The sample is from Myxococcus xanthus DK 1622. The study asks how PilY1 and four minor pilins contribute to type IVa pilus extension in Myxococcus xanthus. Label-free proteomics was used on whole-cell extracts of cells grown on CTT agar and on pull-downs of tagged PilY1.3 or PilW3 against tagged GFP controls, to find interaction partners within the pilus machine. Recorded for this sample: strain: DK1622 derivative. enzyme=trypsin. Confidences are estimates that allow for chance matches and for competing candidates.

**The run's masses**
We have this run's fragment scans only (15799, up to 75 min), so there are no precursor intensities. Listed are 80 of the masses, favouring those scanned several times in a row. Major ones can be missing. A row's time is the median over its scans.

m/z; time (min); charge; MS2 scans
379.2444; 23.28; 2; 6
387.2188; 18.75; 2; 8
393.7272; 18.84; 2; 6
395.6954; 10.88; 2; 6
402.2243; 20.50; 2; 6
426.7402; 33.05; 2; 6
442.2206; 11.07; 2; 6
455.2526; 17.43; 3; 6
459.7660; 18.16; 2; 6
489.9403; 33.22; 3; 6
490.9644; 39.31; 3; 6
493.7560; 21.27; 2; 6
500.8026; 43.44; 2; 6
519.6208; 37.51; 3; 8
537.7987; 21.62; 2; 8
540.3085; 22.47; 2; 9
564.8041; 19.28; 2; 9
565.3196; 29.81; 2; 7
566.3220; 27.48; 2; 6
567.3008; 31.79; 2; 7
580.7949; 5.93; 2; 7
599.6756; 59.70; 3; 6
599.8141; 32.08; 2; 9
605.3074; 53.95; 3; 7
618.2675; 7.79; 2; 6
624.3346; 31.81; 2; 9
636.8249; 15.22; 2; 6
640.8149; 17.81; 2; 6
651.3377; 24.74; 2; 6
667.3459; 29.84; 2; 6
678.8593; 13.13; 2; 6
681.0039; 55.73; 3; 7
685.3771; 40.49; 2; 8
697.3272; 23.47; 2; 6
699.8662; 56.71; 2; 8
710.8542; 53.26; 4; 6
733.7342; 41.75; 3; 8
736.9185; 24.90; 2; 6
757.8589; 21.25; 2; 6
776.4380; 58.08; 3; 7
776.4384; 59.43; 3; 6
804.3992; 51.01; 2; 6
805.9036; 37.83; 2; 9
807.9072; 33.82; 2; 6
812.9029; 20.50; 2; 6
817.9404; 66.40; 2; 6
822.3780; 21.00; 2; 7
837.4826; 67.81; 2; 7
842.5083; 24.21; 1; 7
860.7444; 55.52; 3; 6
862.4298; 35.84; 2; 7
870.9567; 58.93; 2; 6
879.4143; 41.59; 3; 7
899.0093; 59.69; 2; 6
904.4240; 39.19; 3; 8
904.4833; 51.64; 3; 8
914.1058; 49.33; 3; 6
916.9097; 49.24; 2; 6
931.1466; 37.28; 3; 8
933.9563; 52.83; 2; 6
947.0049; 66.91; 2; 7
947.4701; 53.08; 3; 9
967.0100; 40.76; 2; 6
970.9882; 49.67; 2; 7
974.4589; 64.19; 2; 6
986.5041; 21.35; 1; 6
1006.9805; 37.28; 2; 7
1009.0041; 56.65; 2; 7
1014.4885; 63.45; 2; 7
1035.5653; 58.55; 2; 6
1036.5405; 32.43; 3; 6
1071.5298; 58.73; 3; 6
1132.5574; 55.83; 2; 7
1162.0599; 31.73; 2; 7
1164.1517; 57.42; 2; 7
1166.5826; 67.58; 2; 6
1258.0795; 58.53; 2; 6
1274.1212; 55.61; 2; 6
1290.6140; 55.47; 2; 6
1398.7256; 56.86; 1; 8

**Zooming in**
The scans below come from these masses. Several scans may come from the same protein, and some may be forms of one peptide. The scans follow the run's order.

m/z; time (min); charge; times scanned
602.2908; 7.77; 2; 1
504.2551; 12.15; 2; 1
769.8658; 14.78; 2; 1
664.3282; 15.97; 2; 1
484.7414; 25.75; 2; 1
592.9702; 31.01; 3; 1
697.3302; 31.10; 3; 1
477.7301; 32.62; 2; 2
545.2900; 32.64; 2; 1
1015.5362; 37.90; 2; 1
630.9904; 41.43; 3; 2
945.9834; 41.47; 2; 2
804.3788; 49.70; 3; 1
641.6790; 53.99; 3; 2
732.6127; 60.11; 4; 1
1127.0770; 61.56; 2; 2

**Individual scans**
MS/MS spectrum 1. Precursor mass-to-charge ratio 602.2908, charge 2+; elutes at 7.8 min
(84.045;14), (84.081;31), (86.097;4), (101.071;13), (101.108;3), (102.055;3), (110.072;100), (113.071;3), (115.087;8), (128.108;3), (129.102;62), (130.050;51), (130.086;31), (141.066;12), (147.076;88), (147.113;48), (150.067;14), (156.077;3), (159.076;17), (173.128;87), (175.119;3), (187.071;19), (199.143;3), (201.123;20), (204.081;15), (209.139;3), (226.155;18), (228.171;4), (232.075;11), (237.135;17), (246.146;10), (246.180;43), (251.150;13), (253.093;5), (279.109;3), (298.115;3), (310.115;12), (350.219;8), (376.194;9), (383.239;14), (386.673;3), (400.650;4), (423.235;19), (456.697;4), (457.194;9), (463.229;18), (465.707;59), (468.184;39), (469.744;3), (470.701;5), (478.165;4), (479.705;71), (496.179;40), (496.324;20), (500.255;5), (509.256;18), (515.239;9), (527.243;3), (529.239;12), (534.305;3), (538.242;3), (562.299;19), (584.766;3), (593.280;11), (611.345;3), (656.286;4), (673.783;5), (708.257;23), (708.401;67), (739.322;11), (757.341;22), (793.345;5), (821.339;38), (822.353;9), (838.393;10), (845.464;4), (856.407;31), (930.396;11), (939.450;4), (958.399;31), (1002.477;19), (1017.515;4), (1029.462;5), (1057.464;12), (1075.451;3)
Peaks accounted for: 147.11 is y1+ +K; 246.18 is y2+ +V; 383.24 is y3+ +H; 496.32 is y4+ +I; 611.35 is y5+ +D; 708.40 is y6+ +P; 845.46 is y7+ +H; 423.24 is y7++; 1017.52 is y9+ +GD; 509.26 is y9++; 187.07 is b2+ +GE; 496.18 is b5+ +GDH; 708.26 is b7+ +PD; 821.34 is b8+ +I; 958.40 is b9+ +H; 479.71 is b9++; 1057.46 is b10+ +V; 529.24 is b10++; 129.10 is y1-H2O+; 130.09 is y1-NH3+; 228.17 is y2-H2O+; 500.26 is y9-H2O++; 478.17 is b5-H2O+; 470.70 is b9-H2O++; 159.08 is a2+; 468.18 is a5+; 793.35 is a8+; 593.28 is precursor-H2O++; 209.14 is internal HV-CO; 237.14 is internal HV; 251.15 is internal IH; 253.09 is internal DH; 310.12 is internal GDH; 350.22 is internal IHV; 463.23 is internal HPDI; 562.30 is internal PDIHV; 84.05 is immonium E-H2O; 84.08 is immonium K-NH3; 86.10 is immonium L/I; 101.11 is immonium K; 102.06 is immonium E; 110.07 is immonium H
Peptide candidates:
* GEGDHPDIHVK	0.99

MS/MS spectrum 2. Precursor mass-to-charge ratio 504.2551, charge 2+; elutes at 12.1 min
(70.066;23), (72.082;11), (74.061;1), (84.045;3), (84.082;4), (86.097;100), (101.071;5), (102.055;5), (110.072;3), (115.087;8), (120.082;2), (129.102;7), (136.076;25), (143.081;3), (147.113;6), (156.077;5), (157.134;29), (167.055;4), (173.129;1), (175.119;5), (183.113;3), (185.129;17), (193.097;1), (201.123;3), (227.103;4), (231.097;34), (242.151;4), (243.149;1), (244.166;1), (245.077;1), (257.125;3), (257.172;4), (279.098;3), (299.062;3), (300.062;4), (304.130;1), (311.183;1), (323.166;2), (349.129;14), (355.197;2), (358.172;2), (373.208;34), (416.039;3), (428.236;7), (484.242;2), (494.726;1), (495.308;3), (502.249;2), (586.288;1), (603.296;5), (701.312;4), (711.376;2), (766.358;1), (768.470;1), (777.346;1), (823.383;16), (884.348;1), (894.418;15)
Peaks accounted for: 147.11 is y1+ +K; 373.21 is y3+ +PE; 502.25 is y4+ +E; 603.30 is y5+ +T; 766.36 is y6+ +Y; 823.38 is y7+ +G; 894.42 is y8+ +A; 185.13 is b2+ +IA; 242.15 is b3+ +G; 129.10 is y1-H2O+; 355.20 is y3-H2O+; 484.24 is y4-H2O+; 157.13 is a2+; 227.10 is internal EP; 231.10 is internal TE; 70.07 is immonium P; 74.06 is immonium T; 84.05 is immonium E-H2O; 84.08 is immonium K-NH3; 86.10 is immonium L/I; 102.06 is immonium E; 136.08 is immonium Y
Peptide candidates:
* IAGYTEPEK	0.99

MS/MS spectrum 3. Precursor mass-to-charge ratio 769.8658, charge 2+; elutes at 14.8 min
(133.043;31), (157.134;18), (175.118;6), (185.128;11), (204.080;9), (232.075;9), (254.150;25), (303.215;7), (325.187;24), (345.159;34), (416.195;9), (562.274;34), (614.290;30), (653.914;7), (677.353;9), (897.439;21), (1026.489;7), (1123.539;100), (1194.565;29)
Peaks accounted for: 175.12 is y1+ +R; 303.22 is y2+ +K; 677.35 is y6+; 897.44 is y8+ +GY; 1026.49 is y9+ +E; 1123.54 is y10+ +P; 562.27 is y10++; 1194.57 is y11+ +A; 185.13 is b2+ +AL; 345.16 is b3+ +C[Carbamidomethyl]; 416.20 is b4+ +A; 157.13 is a2+; 204.08 is internal C[Carbamidomethyl]A-CO; 232.08 is internal C[Carbamidomethyl]A; 133.04 is immonium C(cam)
Peptide candidates:
* ALC[Carbamidomethyl]APEGYASSEKR	0.99

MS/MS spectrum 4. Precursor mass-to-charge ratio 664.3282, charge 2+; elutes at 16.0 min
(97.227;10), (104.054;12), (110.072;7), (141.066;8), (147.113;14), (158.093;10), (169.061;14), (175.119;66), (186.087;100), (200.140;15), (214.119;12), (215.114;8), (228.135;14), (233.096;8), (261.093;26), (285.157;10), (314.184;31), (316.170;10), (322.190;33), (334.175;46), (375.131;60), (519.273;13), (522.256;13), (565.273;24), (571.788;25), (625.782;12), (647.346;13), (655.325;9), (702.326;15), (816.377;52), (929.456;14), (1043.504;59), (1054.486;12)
Peaks accounted for: 175.12 is y1+ +R; 322.19 is y2+ +F; 565.27 is y4+ +NE; 702.33 is y5+ +H; 816.38 is y6+ +N; 929.46 is y7+ +L; 1043.50 is y8+ +N; 522.26 is y8++; 571.79 is y9++ +V; 186.09 is b2+ +AN; 285.16 is b3+ +V; 169.06 is b2-NH3+; 158.09 is a2+; 655.33 is precursor-H2O++; 200.14 is internal NL-CO; 214.12 is internal NV; 228.14 is internal NL; 110.07 is immonium H
Peptide candidates:
* ANVNLNHNEFR	0.99

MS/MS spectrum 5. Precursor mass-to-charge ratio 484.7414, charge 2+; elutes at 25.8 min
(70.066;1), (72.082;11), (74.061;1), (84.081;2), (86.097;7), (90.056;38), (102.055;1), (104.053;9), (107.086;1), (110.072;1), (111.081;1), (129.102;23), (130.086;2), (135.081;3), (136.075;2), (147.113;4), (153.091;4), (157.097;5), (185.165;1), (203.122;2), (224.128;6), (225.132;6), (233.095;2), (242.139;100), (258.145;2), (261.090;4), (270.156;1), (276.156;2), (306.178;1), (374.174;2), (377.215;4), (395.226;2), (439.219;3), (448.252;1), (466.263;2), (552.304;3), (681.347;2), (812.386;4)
Peaks accounted for: 147.11 is y1+ +K; 276.16 is y2+ +E; 439.22 is y3+ +Y; 552.30 is y4+ +I; 681.35 is y5+ +E; 812.39 is y6+ +M; 157.10 is b2+ +GV; 130.09 is y1-NH3+; 258.15 is y2-H2O+; 129.10 is a2+; 374.17 is internal MEI; 72.08 is immonium V; 84.08 is immonium K-NH3; 86.10 is immonium L/I; 102.06 is immonium E; 104.05 is immonium M; 136.08 is immonium Y
Peptide candidates:
* GVMEIYEK	0.99

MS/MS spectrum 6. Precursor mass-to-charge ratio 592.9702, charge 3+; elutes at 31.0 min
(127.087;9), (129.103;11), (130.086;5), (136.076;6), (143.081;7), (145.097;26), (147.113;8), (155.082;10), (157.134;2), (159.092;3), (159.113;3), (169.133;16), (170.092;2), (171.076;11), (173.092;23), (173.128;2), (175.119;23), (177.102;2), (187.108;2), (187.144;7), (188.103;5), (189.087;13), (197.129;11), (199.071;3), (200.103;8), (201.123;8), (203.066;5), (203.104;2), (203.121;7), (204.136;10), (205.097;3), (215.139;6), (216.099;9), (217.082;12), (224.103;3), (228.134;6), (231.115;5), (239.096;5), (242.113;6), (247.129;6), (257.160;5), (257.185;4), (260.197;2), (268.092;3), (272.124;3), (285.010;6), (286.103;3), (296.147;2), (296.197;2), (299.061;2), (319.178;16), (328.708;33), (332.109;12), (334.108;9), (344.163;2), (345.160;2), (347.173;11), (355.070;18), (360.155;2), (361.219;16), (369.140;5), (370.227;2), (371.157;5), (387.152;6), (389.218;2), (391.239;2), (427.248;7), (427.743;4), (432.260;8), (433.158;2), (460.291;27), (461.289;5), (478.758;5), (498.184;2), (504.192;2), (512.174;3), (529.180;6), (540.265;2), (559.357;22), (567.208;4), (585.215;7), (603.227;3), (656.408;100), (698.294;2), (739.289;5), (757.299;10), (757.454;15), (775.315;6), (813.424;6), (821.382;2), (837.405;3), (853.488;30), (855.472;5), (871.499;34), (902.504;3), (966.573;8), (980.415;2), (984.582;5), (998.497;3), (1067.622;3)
Peaks accounted for: 175.12 is y1+ +R; 361.22 is y3+ +SV; 460.29 is y4+ +V; 559.36 is y5+ +V; 656.41 is y6+ +P; 328.71 is y6++; 757.45 is y7+ +T; 871.50 is y8+ +N; 984.58 is y9+ +I; 173.09 is b2+ +AT; 504.19 is b5+ +SED; 257.16 is y2-NH3+; 370.23 is y7-H2O++; 853.49 is y8-H2O+; 427.25 is y8-H2O++; 427.74 is y8-NH3++; 966.57 is y9-H2O+; 1067.62 is y10-H2O+; 155.08 is b2-H2O+; 242.11 is b3-H2O+; 371.16 is b4-H2O+; 775.32 is b8-H2O+; 145.10 is a2+; 159.11 is internal VS-CO; 169.13 is internal PV-CO; 171.08 is internal TS-H2O; 187.11 is internal VS; 187.14 is internal TI-CO; 188.10 is internal NT-CO; 189.09 is internal TS; 197.13 is internal PV; 199.07 is internal SE-H2O; 203.07 is internal DS; 203.10 is internal TT; 215.14 is internal TI; 216.10 is internal NT; 217.08 is internal SE; 228.13 is internal IN; 296.20 is internal PVV; 332.11 is internal SED; 433.16 is internal TSED
Peptide candidates:
* ATSEDSTTINTPVVSVR	0.99

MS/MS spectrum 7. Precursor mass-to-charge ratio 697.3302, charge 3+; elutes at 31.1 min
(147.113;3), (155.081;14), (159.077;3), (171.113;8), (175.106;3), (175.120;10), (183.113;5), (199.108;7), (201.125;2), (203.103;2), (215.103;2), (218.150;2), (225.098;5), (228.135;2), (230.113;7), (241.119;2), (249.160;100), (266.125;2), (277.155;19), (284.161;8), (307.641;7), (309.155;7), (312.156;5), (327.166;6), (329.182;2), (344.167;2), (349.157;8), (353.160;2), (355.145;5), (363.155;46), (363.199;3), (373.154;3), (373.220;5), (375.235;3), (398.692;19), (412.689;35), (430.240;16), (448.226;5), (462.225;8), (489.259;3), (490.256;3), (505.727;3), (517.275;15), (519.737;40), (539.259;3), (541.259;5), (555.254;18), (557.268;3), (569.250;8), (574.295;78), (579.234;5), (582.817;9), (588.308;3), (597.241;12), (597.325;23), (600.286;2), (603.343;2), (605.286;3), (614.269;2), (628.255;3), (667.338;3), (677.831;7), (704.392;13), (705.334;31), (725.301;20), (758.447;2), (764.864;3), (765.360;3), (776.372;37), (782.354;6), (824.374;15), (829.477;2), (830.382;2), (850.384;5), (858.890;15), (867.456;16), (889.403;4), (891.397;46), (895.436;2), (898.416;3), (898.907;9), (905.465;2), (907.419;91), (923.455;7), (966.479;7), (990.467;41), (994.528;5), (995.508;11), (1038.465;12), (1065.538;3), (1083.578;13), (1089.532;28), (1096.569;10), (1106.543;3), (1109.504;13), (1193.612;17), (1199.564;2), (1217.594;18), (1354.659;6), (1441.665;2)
Peaks accounted for: 175.12 is y1+ +R; 373.22 is y3+ +PT; 430.24 is y4+ +G; 517.28 is y5+ +S; 574.30 is y6+ +G; 705.33 is y7+ +M; 776.37 is y8+ +A; 891.40 is y9+ +D; 990.47 is y10+ +V; 1089.53 is y11+ +V; 1217.59 is y12+ +Q; 1354.66 is y13+ +H; 677.83 is y13++; 764.86 is y15++ +SS; 830.38 is y16++ +M; 858.89 is y17++ +G; 907.42 is y18++ +P; 605.29 is y18+++; 277.16 is b2+ +LY; 557.27 is y6-NH3+; 344.17 is y7-H2O++; 898.42 is y18-H2O++; 850.38 is b17-H2O++; 898.91 is b18-H2O++; 249.16 is a2+; 155.08 is internal PG; 171.11 is internal PT-CO; 199.11 is internal PT; 215.10 is internal VD; 225.10 is internal SH; 228.14 is internal QV; 266.13 is internal HQ; 373.15 is internal PGMS; 597.24 is internal PGMSSH; 765.36 is y15++ 13C
Peptide candidates:
* LYPGMSSHQVVDAMGSGPTR	0.99

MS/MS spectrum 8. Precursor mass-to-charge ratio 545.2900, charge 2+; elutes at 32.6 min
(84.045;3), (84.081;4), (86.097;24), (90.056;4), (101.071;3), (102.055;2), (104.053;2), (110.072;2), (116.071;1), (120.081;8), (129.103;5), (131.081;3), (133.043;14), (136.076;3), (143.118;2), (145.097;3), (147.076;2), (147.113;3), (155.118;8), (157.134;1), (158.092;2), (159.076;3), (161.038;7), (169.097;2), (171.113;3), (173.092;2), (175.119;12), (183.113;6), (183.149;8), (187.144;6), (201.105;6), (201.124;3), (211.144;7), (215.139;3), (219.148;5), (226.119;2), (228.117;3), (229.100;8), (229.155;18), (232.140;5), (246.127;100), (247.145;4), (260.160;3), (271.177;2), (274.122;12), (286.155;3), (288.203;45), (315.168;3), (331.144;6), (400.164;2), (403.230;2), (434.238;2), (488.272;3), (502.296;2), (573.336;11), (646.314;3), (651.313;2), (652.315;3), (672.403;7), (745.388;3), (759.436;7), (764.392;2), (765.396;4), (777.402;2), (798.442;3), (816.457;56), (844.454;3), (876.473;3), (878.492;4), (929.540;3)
Peaks accounted for: 175.12 is y1+ +R; 288.20 is y2+ +L; 403.23 is y3+ +D; 502.30 is y4+ +V; 573.34 is y5+ +A; 672.40 is y6+ +V; 759.44 is y7+ +S; 816.46 is y8+ +G; 929.54 is y9+ +I; 274.12 is b2+ +C[Carbamidomethyl]I; 331.14 is b3+ +G; 158.09 is y1-NH3+; 271.18 is y2-NH3+; 798.44 is y8-H2O+; 400.16 is b4-H2O+; 133.04 is a1+; 246.13 is a2+; 143.12 is internal IG-CO; 171.11 is internal IG; 315.17 is internal GSVA; 86.10 is immonium L/I
Peptide candidates:
* C[Carbamidomethyl]IGSVAVDLR	0.99

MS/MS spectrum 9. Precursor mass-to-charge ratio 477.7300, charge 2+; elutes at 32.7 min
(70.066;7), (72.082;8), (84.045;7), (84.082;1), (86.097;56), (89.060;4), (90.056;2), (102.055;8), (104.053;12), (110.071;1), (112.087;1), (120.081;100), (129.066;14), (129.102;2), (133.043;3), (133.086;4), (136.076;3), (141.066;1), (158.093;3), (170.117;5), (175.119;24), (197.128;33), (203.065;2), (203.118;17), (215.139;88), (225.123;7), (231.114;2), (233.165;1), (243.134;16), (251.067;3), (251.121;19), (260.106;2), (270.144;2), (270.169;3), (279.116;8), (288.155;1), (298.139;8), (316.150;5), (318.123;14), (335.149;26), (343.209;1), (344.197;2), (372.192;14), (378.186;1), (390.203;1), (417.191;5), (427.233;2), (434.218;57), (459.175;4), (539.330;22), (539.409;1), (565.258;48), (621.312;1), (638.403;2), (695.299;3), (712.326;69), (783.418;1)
Peaks accounted for: 175.12 is y1+ +R; 335.15 is y2+ +C[Carbamidomethyl]; 434.22 is y3+ +V; 565.26 is y4+ +M; 712.33 is y5+ +F; 243.13 is b2+ +EI; 390.20 is b3+ +F; 158.09 is y1-NH3+; 318.12 is y2-NH3+; 417.19 is y3-NH3+; 695.30 is y5-NH3+; 225.12 is b2-H2O+; 372.19 is b3-H2O+; 102.06 is a1+; 215.14 is a2+; 231.11 is internal MV; 251.12 is internal FM-CO; 260.11 is internal VC[Carbamidomethyl]; 279.12 is internal FM; 378.19 is internal FMV; 72.08 is immonium V; 84.05 is immonium E-H2O; 86.10 is immonium L/I; 104.05 is immonium M; 112.09 is immonium R-NH3; 120.08 is immonium F; 133.04 is immonium C(cam)
Peptide candidates:
* EIFMVC[Carbamidomethyl]R	0.99

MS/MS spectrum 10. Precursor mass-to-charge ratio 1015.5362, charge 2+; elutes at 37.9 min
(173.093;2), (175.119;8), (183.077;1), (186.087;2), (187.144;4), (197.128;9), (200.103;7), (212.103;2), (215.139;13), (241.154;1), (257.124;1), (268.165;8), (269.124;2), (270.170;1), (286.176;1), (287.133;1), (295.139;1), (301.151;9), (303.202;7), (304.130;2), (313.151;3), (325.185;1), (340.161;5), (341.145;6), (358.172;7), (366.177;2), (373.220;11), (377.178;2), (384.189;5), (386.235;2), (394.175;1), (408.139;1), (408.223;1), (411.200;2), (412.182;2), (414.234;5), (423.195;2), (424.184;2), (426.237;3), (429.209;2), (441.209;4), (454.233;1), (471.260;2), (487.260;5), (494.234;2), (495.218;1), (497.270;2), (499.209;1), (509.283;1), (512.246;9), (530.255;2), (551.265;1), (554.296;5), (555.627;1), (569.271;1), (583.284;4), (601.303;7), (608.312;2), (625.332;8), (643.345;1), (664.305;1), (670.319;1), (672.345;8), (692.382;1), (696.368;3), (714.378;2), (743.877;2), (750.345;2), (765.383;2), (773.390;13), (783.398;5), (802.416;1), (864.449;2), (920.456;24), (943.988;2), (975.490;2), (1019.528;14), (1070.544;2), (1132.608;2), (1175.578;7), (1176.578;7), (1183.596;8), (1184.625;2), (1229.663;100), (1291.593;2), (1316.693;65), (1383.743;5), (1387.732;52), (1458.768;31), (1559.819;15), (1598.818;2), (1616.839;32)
Peaks accounted for: 175.12 is y1+ +R; 373.22 is y3+ +PT; 487.26 is y4+ +N; 601.30 is y5+ +N; 672.35 is y6+ +A; 773.39 is y7+ +T; 920.46 is y8+ +F; 1019.53 is y9+ +V; 1132.61 is y10+ +I; 1229.66 is y11+ +P; 1316.69 is y12+ +S; 1387.73 is y13+ +A; 1458.77 is y14+ +A; 1559.82 is y15+ +T; 1616.84 is y16+ +G; 215.14 is b2+ +IT; 286.18 is b3+ +A; 414.23 is b4+ +Q; 471.26 is b5+ +G; 643.35 is b7+ +TA; 714.38 is b8+ +A; 1598.82 is y16-H2O+; 864.45 is y17-NH3++; 197.13 is b2-H2O+; 268.17 is b3-H2O+; 454.23 is b5-NH3+; 554.30 is b6-H2O+; 625.33 is b7-H2O+; 696.37 is b8-H2O+; 783.40 is b9-H2O+; 187.14 is a2+; 173.09 is internal TA; 186.09 is internal QG; 200.10 is internal AQ; 212.10 is internal NP; 257.12 is internal AQG; 269.12 is internal QGT-H2O; 287.13 is internal QGT; 295.14 is internal NPT-H2O; 301.15 is internal TAQ; 313.15 is internal NPT; 358.17 is internal TAQG
Peptide candidates:
* ITAQGTAASPIVFTANNPTR	0.99

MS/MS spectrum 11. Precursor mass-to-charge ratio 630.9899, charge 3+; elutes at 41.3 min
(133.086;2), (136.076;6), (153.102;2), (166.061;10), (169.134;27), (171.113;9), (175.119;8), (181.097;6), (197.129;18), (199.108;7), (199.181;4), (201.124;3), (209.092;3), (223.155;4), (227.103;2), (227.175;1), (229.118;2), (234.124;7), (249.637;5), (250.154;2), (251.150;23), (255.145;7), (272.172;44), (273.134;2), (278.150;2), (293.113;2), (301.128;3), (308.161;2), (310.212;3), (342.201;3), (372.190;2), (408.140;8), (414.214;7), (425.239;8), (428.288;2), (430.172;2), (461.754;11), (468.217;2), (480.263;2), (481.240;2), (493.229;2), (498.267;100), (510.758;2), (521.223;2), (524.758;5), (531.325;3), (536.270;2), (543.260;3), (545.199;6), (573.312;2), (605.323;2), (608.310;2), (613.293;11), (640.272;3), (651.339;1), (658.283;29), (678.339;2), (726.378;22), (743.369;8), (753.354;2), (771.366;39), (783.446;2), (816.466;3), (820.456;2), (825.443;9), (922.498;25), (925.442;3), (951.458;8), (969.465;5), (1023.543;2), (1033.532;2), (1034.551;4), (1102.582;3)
Peaks accounted for: 175.12 is y1+ +R; 272.17 is y2+ +P; 498.27 is y4+ +PE; 249.64 is y4++; 613.29 is y5+ +D; 726.38 is y6+ +L; 825.44 is y7+ +V; 922.50 is y8+ +P; 461.75 is y8++; 1023.54 is y9+ +T; 251.15 is b2+ +IH; 414.21 is b3+ +Y; 543.26 is b4+ +E; 658.28 is b5+ +D; 771.37 is b6+ +I; 969.47 is b8+ +PT; 255.15 is y2-NH3+; 481.24 is y4-NH3+; 1102.58 is y10-H2O+; 640.27 is b5-H2O+; 753.35 is b6-H2O+; 951.46 is b8-H2O+; 524.76 is b9-H2O++; 223.16 is a2+; 743.37 is a6+; 169.13 is internal PV-CO; 171.11 is internal PT-CO; 181.10 is internal PT-H2O; 197.13 is internal PV; 199.11 is internal PT; 201.12 is internal DI-CO; 209.09 is internal PE-H2O; 227.10 is internal PE; 229.12 is internal DI; 273.13 is internal HY-CO; 293.11 is internal YE; 301.13 is internal HY; 310.21 is internal PVL; 408.14 is internal YED; 425.24 is internal PVLD; 430.17 is internal HYE; 521.22 is internal YEDI; 545.20 is internal HYED; 651.34 is internal PVLDPE; 136.08 is immonium Y
Peptide candidates:
* IHYEDIPTPVLDPEPR	0.99

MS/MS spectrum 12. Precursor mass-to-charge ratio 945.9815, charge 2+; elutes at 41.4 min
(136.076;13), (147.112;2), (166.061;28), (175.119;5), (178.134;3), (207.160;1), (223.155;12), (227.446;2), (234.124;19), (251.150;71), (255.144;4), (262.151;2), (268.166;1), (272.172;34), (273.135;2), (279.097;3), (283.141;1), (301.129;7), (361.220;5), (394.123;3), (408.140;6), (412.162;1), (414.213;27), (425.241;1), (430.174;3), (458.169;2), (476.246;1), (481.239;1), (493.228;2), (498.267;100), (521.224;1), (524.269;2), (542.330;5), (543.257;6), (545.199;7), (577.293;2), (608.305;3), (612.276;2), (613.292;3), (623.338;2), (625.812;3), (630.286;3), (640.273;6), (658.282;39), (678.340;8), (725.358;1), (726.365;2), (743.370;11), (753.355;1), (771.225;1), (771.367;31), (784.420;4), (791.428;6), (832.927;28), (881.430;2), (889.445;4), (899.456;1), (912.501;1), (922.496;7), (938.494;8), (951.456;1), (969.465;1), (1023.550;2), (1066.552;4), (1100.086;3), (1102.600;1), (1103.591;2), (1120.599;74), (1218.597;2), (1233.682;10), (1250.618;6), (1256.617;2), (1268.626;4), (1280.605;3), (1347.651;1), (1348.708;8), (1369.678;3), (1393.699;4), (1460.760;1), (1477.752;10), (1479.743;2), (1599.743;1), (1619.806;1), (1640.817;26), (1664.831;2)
Same neutral mass as scan 11, in a different charge state and at about the same time. The peaks in common include scan 11's b6+, b8+, y1+, y2+, y4+, y5+, y8+ and y9+.
Peaks accounted for: 175.12 is y1+ +R; 272.17 is y2+ +P; 498.27 is y4+ +PE; 613.29 is y5+ +D; 922.50 is y8+ +PVL; 1023.55 is y9+ +T; 1120.60 is y10+ +P; 1233.68 is y11+ +I; 1348.71 is y12+ +D; 1477.75 is y13+ +E; 1640.82 is y14+ +Y; 889.45 is y15++ +H; 251.15 is b2+ +IH; 414.21 is b3+ +Y; 543.26 is b4+ +E; 658.28 is b5+ +D; 771.37 is b6+ +I; 969.47 is b8+ +PT; 1393.70 is b12+; 1619.81 is b14+ +PE; 255.14 is y2-NH3+; 481.24 is y4-NH3+; 640.27 is b5-H2O+; 753.36 is b6-H2O+; 951.46 is b8-H2O+; 223.16 is a2+; 630.29 is a5+; 743.37 is a6+; 273.14 is internal HY-CO; 301.13 is internal HY; 408.14 is internal YED; 412.16 is internal HYE-H2O; 425.24 is internal PVLD; 430.17 is internal HYE; 521.22 is internal YEDI; 545.20 is internal HYED; 623.34 is internal PTPVLD; 136.08 is immonium Y
Peptide candidates:
* IHYEDIPTPVLDPEPR	0.99

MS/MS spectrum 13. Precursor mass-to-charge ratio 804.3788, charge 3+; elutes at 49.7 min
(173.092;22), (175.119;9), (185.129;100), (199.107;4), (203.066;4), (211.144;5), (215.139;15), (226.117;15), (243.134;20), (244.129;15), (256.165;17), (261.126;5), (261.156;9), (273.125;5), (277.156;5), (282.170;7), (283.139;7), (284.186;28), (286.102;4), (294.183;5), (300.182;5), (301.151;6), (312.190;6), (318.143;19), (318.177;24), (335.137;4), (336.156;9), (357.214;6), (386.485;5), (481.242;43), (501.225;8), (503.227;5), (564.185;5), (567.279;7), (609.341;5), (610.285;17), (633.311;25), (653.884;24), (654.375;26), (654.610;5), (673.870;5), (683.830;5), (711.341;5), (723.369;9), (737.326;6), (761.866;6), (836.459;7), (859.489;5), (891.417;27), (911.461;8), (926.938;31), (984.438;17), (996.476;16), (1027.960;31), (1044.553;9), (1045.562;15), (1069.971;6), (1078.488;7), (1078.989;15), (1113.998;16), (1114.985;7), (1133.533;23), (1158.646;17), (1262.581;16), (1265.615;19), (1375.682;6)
Peaks accounted for: 261.16 is y2+ +NK; 318.18 is y3+ +G; 481.24 is y4+ +Y; 610.29 is y5+ +E; 723.37 is y6+ +L; 836.46 is y7+ +I; 996.48 is y8+ +C[Carbamidomethyl]; 1133.53 is y9+ +H; 567.28 is y9++; 1262.58 is y10+ +E; 1375.68 is y11+ +L; 761.87 is y12++ +F; 891.42 is y15++ +GSD; 926.94 is y16++ +A; 984.44 is y17++ +D; 1027.96 is y18++ +S; 1078.49 is y19++ +T; 1114.00 is y20++ +A; 185.13 is b2+ +LA; 256.17 is b3+ +A; 357.21 is b4+ +T; 244.13 is y2-NH3+; 301.15 is y3-NH3+; 1069.97 is y19-NH3++; 173.09 is internal AT; 203.07 is internal SD; 215.14 is internal LE-CO; 243.13 is internal LE; 335.14 is internal YGN; 1078.99 is y19++ 13C
Peptide candidates:
* LAATSDAGSDFLEHC[Carbamidomethyl]ILEYGNK	0.99

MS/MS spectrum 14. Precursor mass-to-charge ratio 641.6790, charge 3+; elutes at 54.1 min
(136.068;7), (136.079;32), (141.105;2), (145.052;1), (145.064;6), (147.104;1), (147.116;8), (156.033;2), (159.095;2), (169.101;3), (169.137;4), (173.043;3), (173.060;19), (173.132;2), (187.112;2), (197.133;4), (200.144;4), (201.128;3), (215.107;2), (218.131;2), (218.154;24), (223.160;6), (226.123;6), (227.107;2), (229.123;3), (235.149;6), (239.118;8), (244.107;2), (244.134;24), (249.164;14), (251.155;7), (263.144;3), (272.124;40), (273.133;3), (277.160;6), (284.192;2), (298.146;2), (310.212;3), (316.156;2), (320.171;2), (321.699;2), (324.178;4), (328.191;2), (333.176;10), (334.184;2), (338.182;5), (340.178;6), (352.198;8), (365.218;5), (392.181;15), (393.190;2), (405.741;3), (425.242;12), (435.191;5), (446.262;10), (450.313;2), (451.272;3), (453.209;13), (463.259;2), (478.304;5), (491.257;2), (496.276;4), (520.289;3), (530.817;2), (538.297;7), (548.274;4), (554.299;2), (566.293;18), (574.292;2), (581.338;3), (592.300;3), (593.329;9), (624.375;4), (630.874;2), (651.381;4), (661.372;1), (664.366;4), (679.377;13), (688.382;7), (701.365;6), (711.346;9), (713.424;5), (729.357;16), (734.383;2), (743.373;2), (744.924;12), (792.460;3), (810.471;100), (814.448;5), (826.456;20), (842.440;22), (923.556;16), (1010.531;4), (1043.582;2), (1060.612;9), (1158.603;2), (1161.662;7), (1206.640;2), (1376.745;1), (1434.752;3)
Peaks accounted for: 333.18 is y3+ +DAK; 446.26 is y4+ +L; 321.70 is y6++ +PV; 713.42 is y7+ +A; 810.47 is y8+ +P; 405.74 is y8++; 923.56 is y9+ +I; 1060.61 is y10+ +H; 530.82 is y10++; 1161.66 is y11+ +T; 581.34 is y11++; 630.87 is y12++ +V; 688.38 is y13++ +D; 744.92 is y14++ +L; 826.46 is y15++ +Y; 272.12 is b3+ +DGV; 435.19 is b4+ +Y; 548.27 is b5+ +L; 316.16 is y3-NH3+; 624.38 is y6-H2O+; 792.46 is y8-H2O+; 1043.58 is y10-NH3+; 679.38 is y13-H2O++; 244.13 is a3+; 310.21 is internal PVL; 320.17 is internal VTH-H2O; 338.18 is internal VTH; 352.20 is internal THI; 365.22 is internal PAPV; 392.18 is internal YLD; 425.24 is internal PVLD; 453.21 is internal DVTH; 478.30 is internal PAPVL; 496.28 is internal PVLDA; 593.33 is internal PAPVLD
Peptide candidates:
* DGVYLDVTHIPAPVLDAK	0.99

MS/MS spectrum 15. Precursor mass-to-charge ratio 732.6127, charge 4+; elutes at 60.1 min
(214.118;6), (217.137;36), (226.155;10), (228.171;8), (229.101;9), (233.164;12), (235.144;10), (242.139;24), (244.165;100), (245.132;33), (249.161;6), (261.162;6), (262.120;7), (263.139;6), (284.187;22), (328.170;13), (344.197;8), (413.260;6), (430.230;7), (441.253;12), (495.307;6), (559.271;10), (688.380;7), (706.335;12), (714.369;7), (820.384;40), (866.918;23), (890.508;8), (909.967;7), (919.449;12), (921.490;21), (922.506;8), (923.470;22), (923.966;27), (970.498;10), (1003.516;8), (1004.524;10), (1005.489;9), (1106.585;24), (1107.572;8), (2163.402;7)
Peaks accounted for: 244.17 is y2+ +PK; 430.23 is y4+ +AD; 559.27 is y5+ +E; 706.34 is y6+ +F; 820.38 is y7+ +N; 919.45 is y8+ +V; 228.17 is b2+ +KV; 866.92 is b16++; 923.47 is b17++ +L; 226.16 is y2-H2O+; 328.17 is internal VPM; 441.25 is internal PMVI; 923.97 is b17++ 13C
Peptide candidates:
* KVPMVIFPGMHYSMGGLYVNFEADPK	0.90

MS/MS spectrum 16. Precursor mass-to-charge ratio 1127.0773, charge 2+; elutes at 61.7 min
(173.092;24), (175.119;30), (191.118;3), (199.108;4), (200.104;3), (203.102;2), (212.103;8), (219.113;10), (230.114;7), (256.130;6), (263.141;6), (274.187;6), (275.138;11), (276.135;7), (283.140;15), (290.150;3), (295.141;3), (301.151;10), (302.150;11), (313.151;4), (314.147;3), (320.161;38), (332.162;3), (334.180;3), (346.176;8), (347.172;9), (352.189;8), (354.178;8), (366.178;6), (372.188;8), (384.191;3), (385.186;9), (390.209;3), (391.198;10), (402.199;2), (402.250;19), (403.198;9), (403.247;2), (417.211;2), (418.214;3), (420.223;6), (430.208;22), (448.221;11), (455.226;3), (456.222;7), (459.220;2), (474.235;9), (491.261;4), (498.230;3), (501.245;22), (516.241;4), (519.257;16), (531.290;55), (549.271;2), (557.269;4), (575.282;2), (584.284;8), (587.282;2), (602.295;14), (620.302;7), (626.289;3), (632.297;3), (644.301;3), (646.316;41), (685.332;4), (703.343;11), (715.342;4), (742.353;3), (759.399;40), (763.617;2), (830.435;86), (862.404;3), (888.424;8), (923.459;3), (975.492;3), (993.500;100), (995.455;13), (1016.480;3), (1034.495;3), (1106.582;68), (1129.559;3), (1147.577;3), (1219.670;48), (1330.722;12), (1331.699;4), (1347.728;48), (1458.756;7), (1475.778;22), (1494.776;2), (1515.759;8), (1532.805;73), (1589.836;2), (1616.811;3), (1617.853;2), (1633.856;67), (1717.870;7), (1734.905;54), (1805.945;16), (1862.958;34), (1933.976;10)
Peaks accounted for: 175.12 is y1+ +R; 274.19 is y2+ +V; 402.25 is y3+ +Q; 531.29 is y4+ +E; 646.32 is y5+ +D; 759.40 is y6+ +L; 830.44 is y7+ +A; 993.50 is y8+ +Y; 1106.58 is y9+ +L; 1219.67 is y10+ +L; 1347.73 is y11+ +Q; 1475.78 is y12+ +Q; 1532.81 is y13+ +G; 1633.86 is y14+ +T; 1734.91 is y15+ +T; 1805.95 is y16+ +A; 1862.96 is y17+ +G; 1933.98 is y18+ +A; 173.09 is b2+ +TA; 320.16 is b3+ +F; 391.20 is b4+ +A; 448.22 is b5+ +G; 519.26 is b6+ +A; 620.30 is b7+ +T; 1034.50 is b11+; 1147.58 is b12+ +L; 1494.78 is b15+ +LYA; 975.49 is y8-H2O+; 1458.76 is y12-NH3+; 1616.81 is y14-NH3+; 1717.87 is y15-NH3+; 302.15 is b3-H2O+; 430.21 is b5-H2O+; 501.25 is b6-H2O+; 602.30 is b7-H2O+; 703.34 is b8-H2O+; 888.42 is b10-H2O+; 1016.48 is b11-H2O+; 1129.56 is b12-H2O+; 1589.84 is b16-H2O+; 420.22 is a5+; 491.26 is a6+; 191.12 is internal AF-CO; 200.10 is internal AGA; 203.10 is internal TT; 212.10 is internal GAT-H2O; 219.11 is internal AF; 230.11 is internal GAT; 276.14 is internal FAG; 290.15 is internal AFA; 301.15 is internal AGAT; 314.15 is internal GQQ; 347.17 is internal AFAG
Peptide candidates:
* TAFAGATTGQQLLYALDEQVR	0.99

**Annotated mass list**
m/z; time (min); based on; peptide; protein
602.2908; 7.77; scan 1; GEGDHPDIHVK; sdhA
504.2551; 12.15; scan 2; IAGYTEPEK; lon1
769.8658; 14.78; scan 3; ALC[Carbamidomethyl]APEGYASSEKR; Lipoprotein (Q1D427)
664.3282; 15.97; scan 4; ANVNLNHNEFR; Lipoprotein (Q1D1N1)
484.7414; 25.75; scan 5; GVMEIYEK; sdhA
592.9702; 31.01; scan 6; ATSEDSTTINTPVVSVR; Lipoprotein (Q1D427)
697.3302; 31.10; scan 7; LYPGMSSHQVVDAMGSGPTR; Lipoprotein (Q1D427)
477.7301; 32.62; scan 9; EIFMVC[Carbamidomethyl]R; sdhA
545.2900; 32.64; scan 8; C[Carbamidomethyl]IGSVAVDLR; sdhA
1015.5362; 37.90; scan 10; ITAQGTAASPIVFTANNPTR; Lipoprotein (Q1D1N1)
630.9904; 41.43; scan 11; IHYEDIPTPVLDPEPR; sdhA
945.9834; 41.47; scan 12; IHYEDIPTPVLDPEPR; sdhA
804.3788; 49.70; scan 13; LAATSDAGSDFLEHC[Carbamidomethyl]ILEYGNK; Lipoprotein (Q1D1N1)
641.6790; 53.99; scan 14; DGVYLDVTHIPAPVLDAK; sdhA
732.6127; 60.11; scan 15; KVPMVIFPGMHYSMGGLYVNFEADPK; sdhA
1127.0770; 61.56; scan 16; TAFAGATTGQQLLYALDEQVR; sdhA

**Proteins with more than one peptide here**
- Scans 1, 5, 8, 9, 11, 12, 14, 15 and 16: 8 peptides of succinate dehydrogenase (sdhA, Q1D6J1). These scans cover residues 59-69, 126-146, 173-182, 305-311, 321-338, 341-348, 356-381 and 608-623 of its 626 residues.
- Scans 3, 6 and 7: 3 peptides of Lipoprotein (MXAN_4425, Q1D427). These scans cover residues 25-44, 74-90 and 95-108 of its 163 residues.
- Scans 4, 10 and 13: 3 peptides of Lipoprotein (MXAN_5290, Q1D1N1). These scans cover residues 164-183, 190-211 and 238-248 of its 360 residues.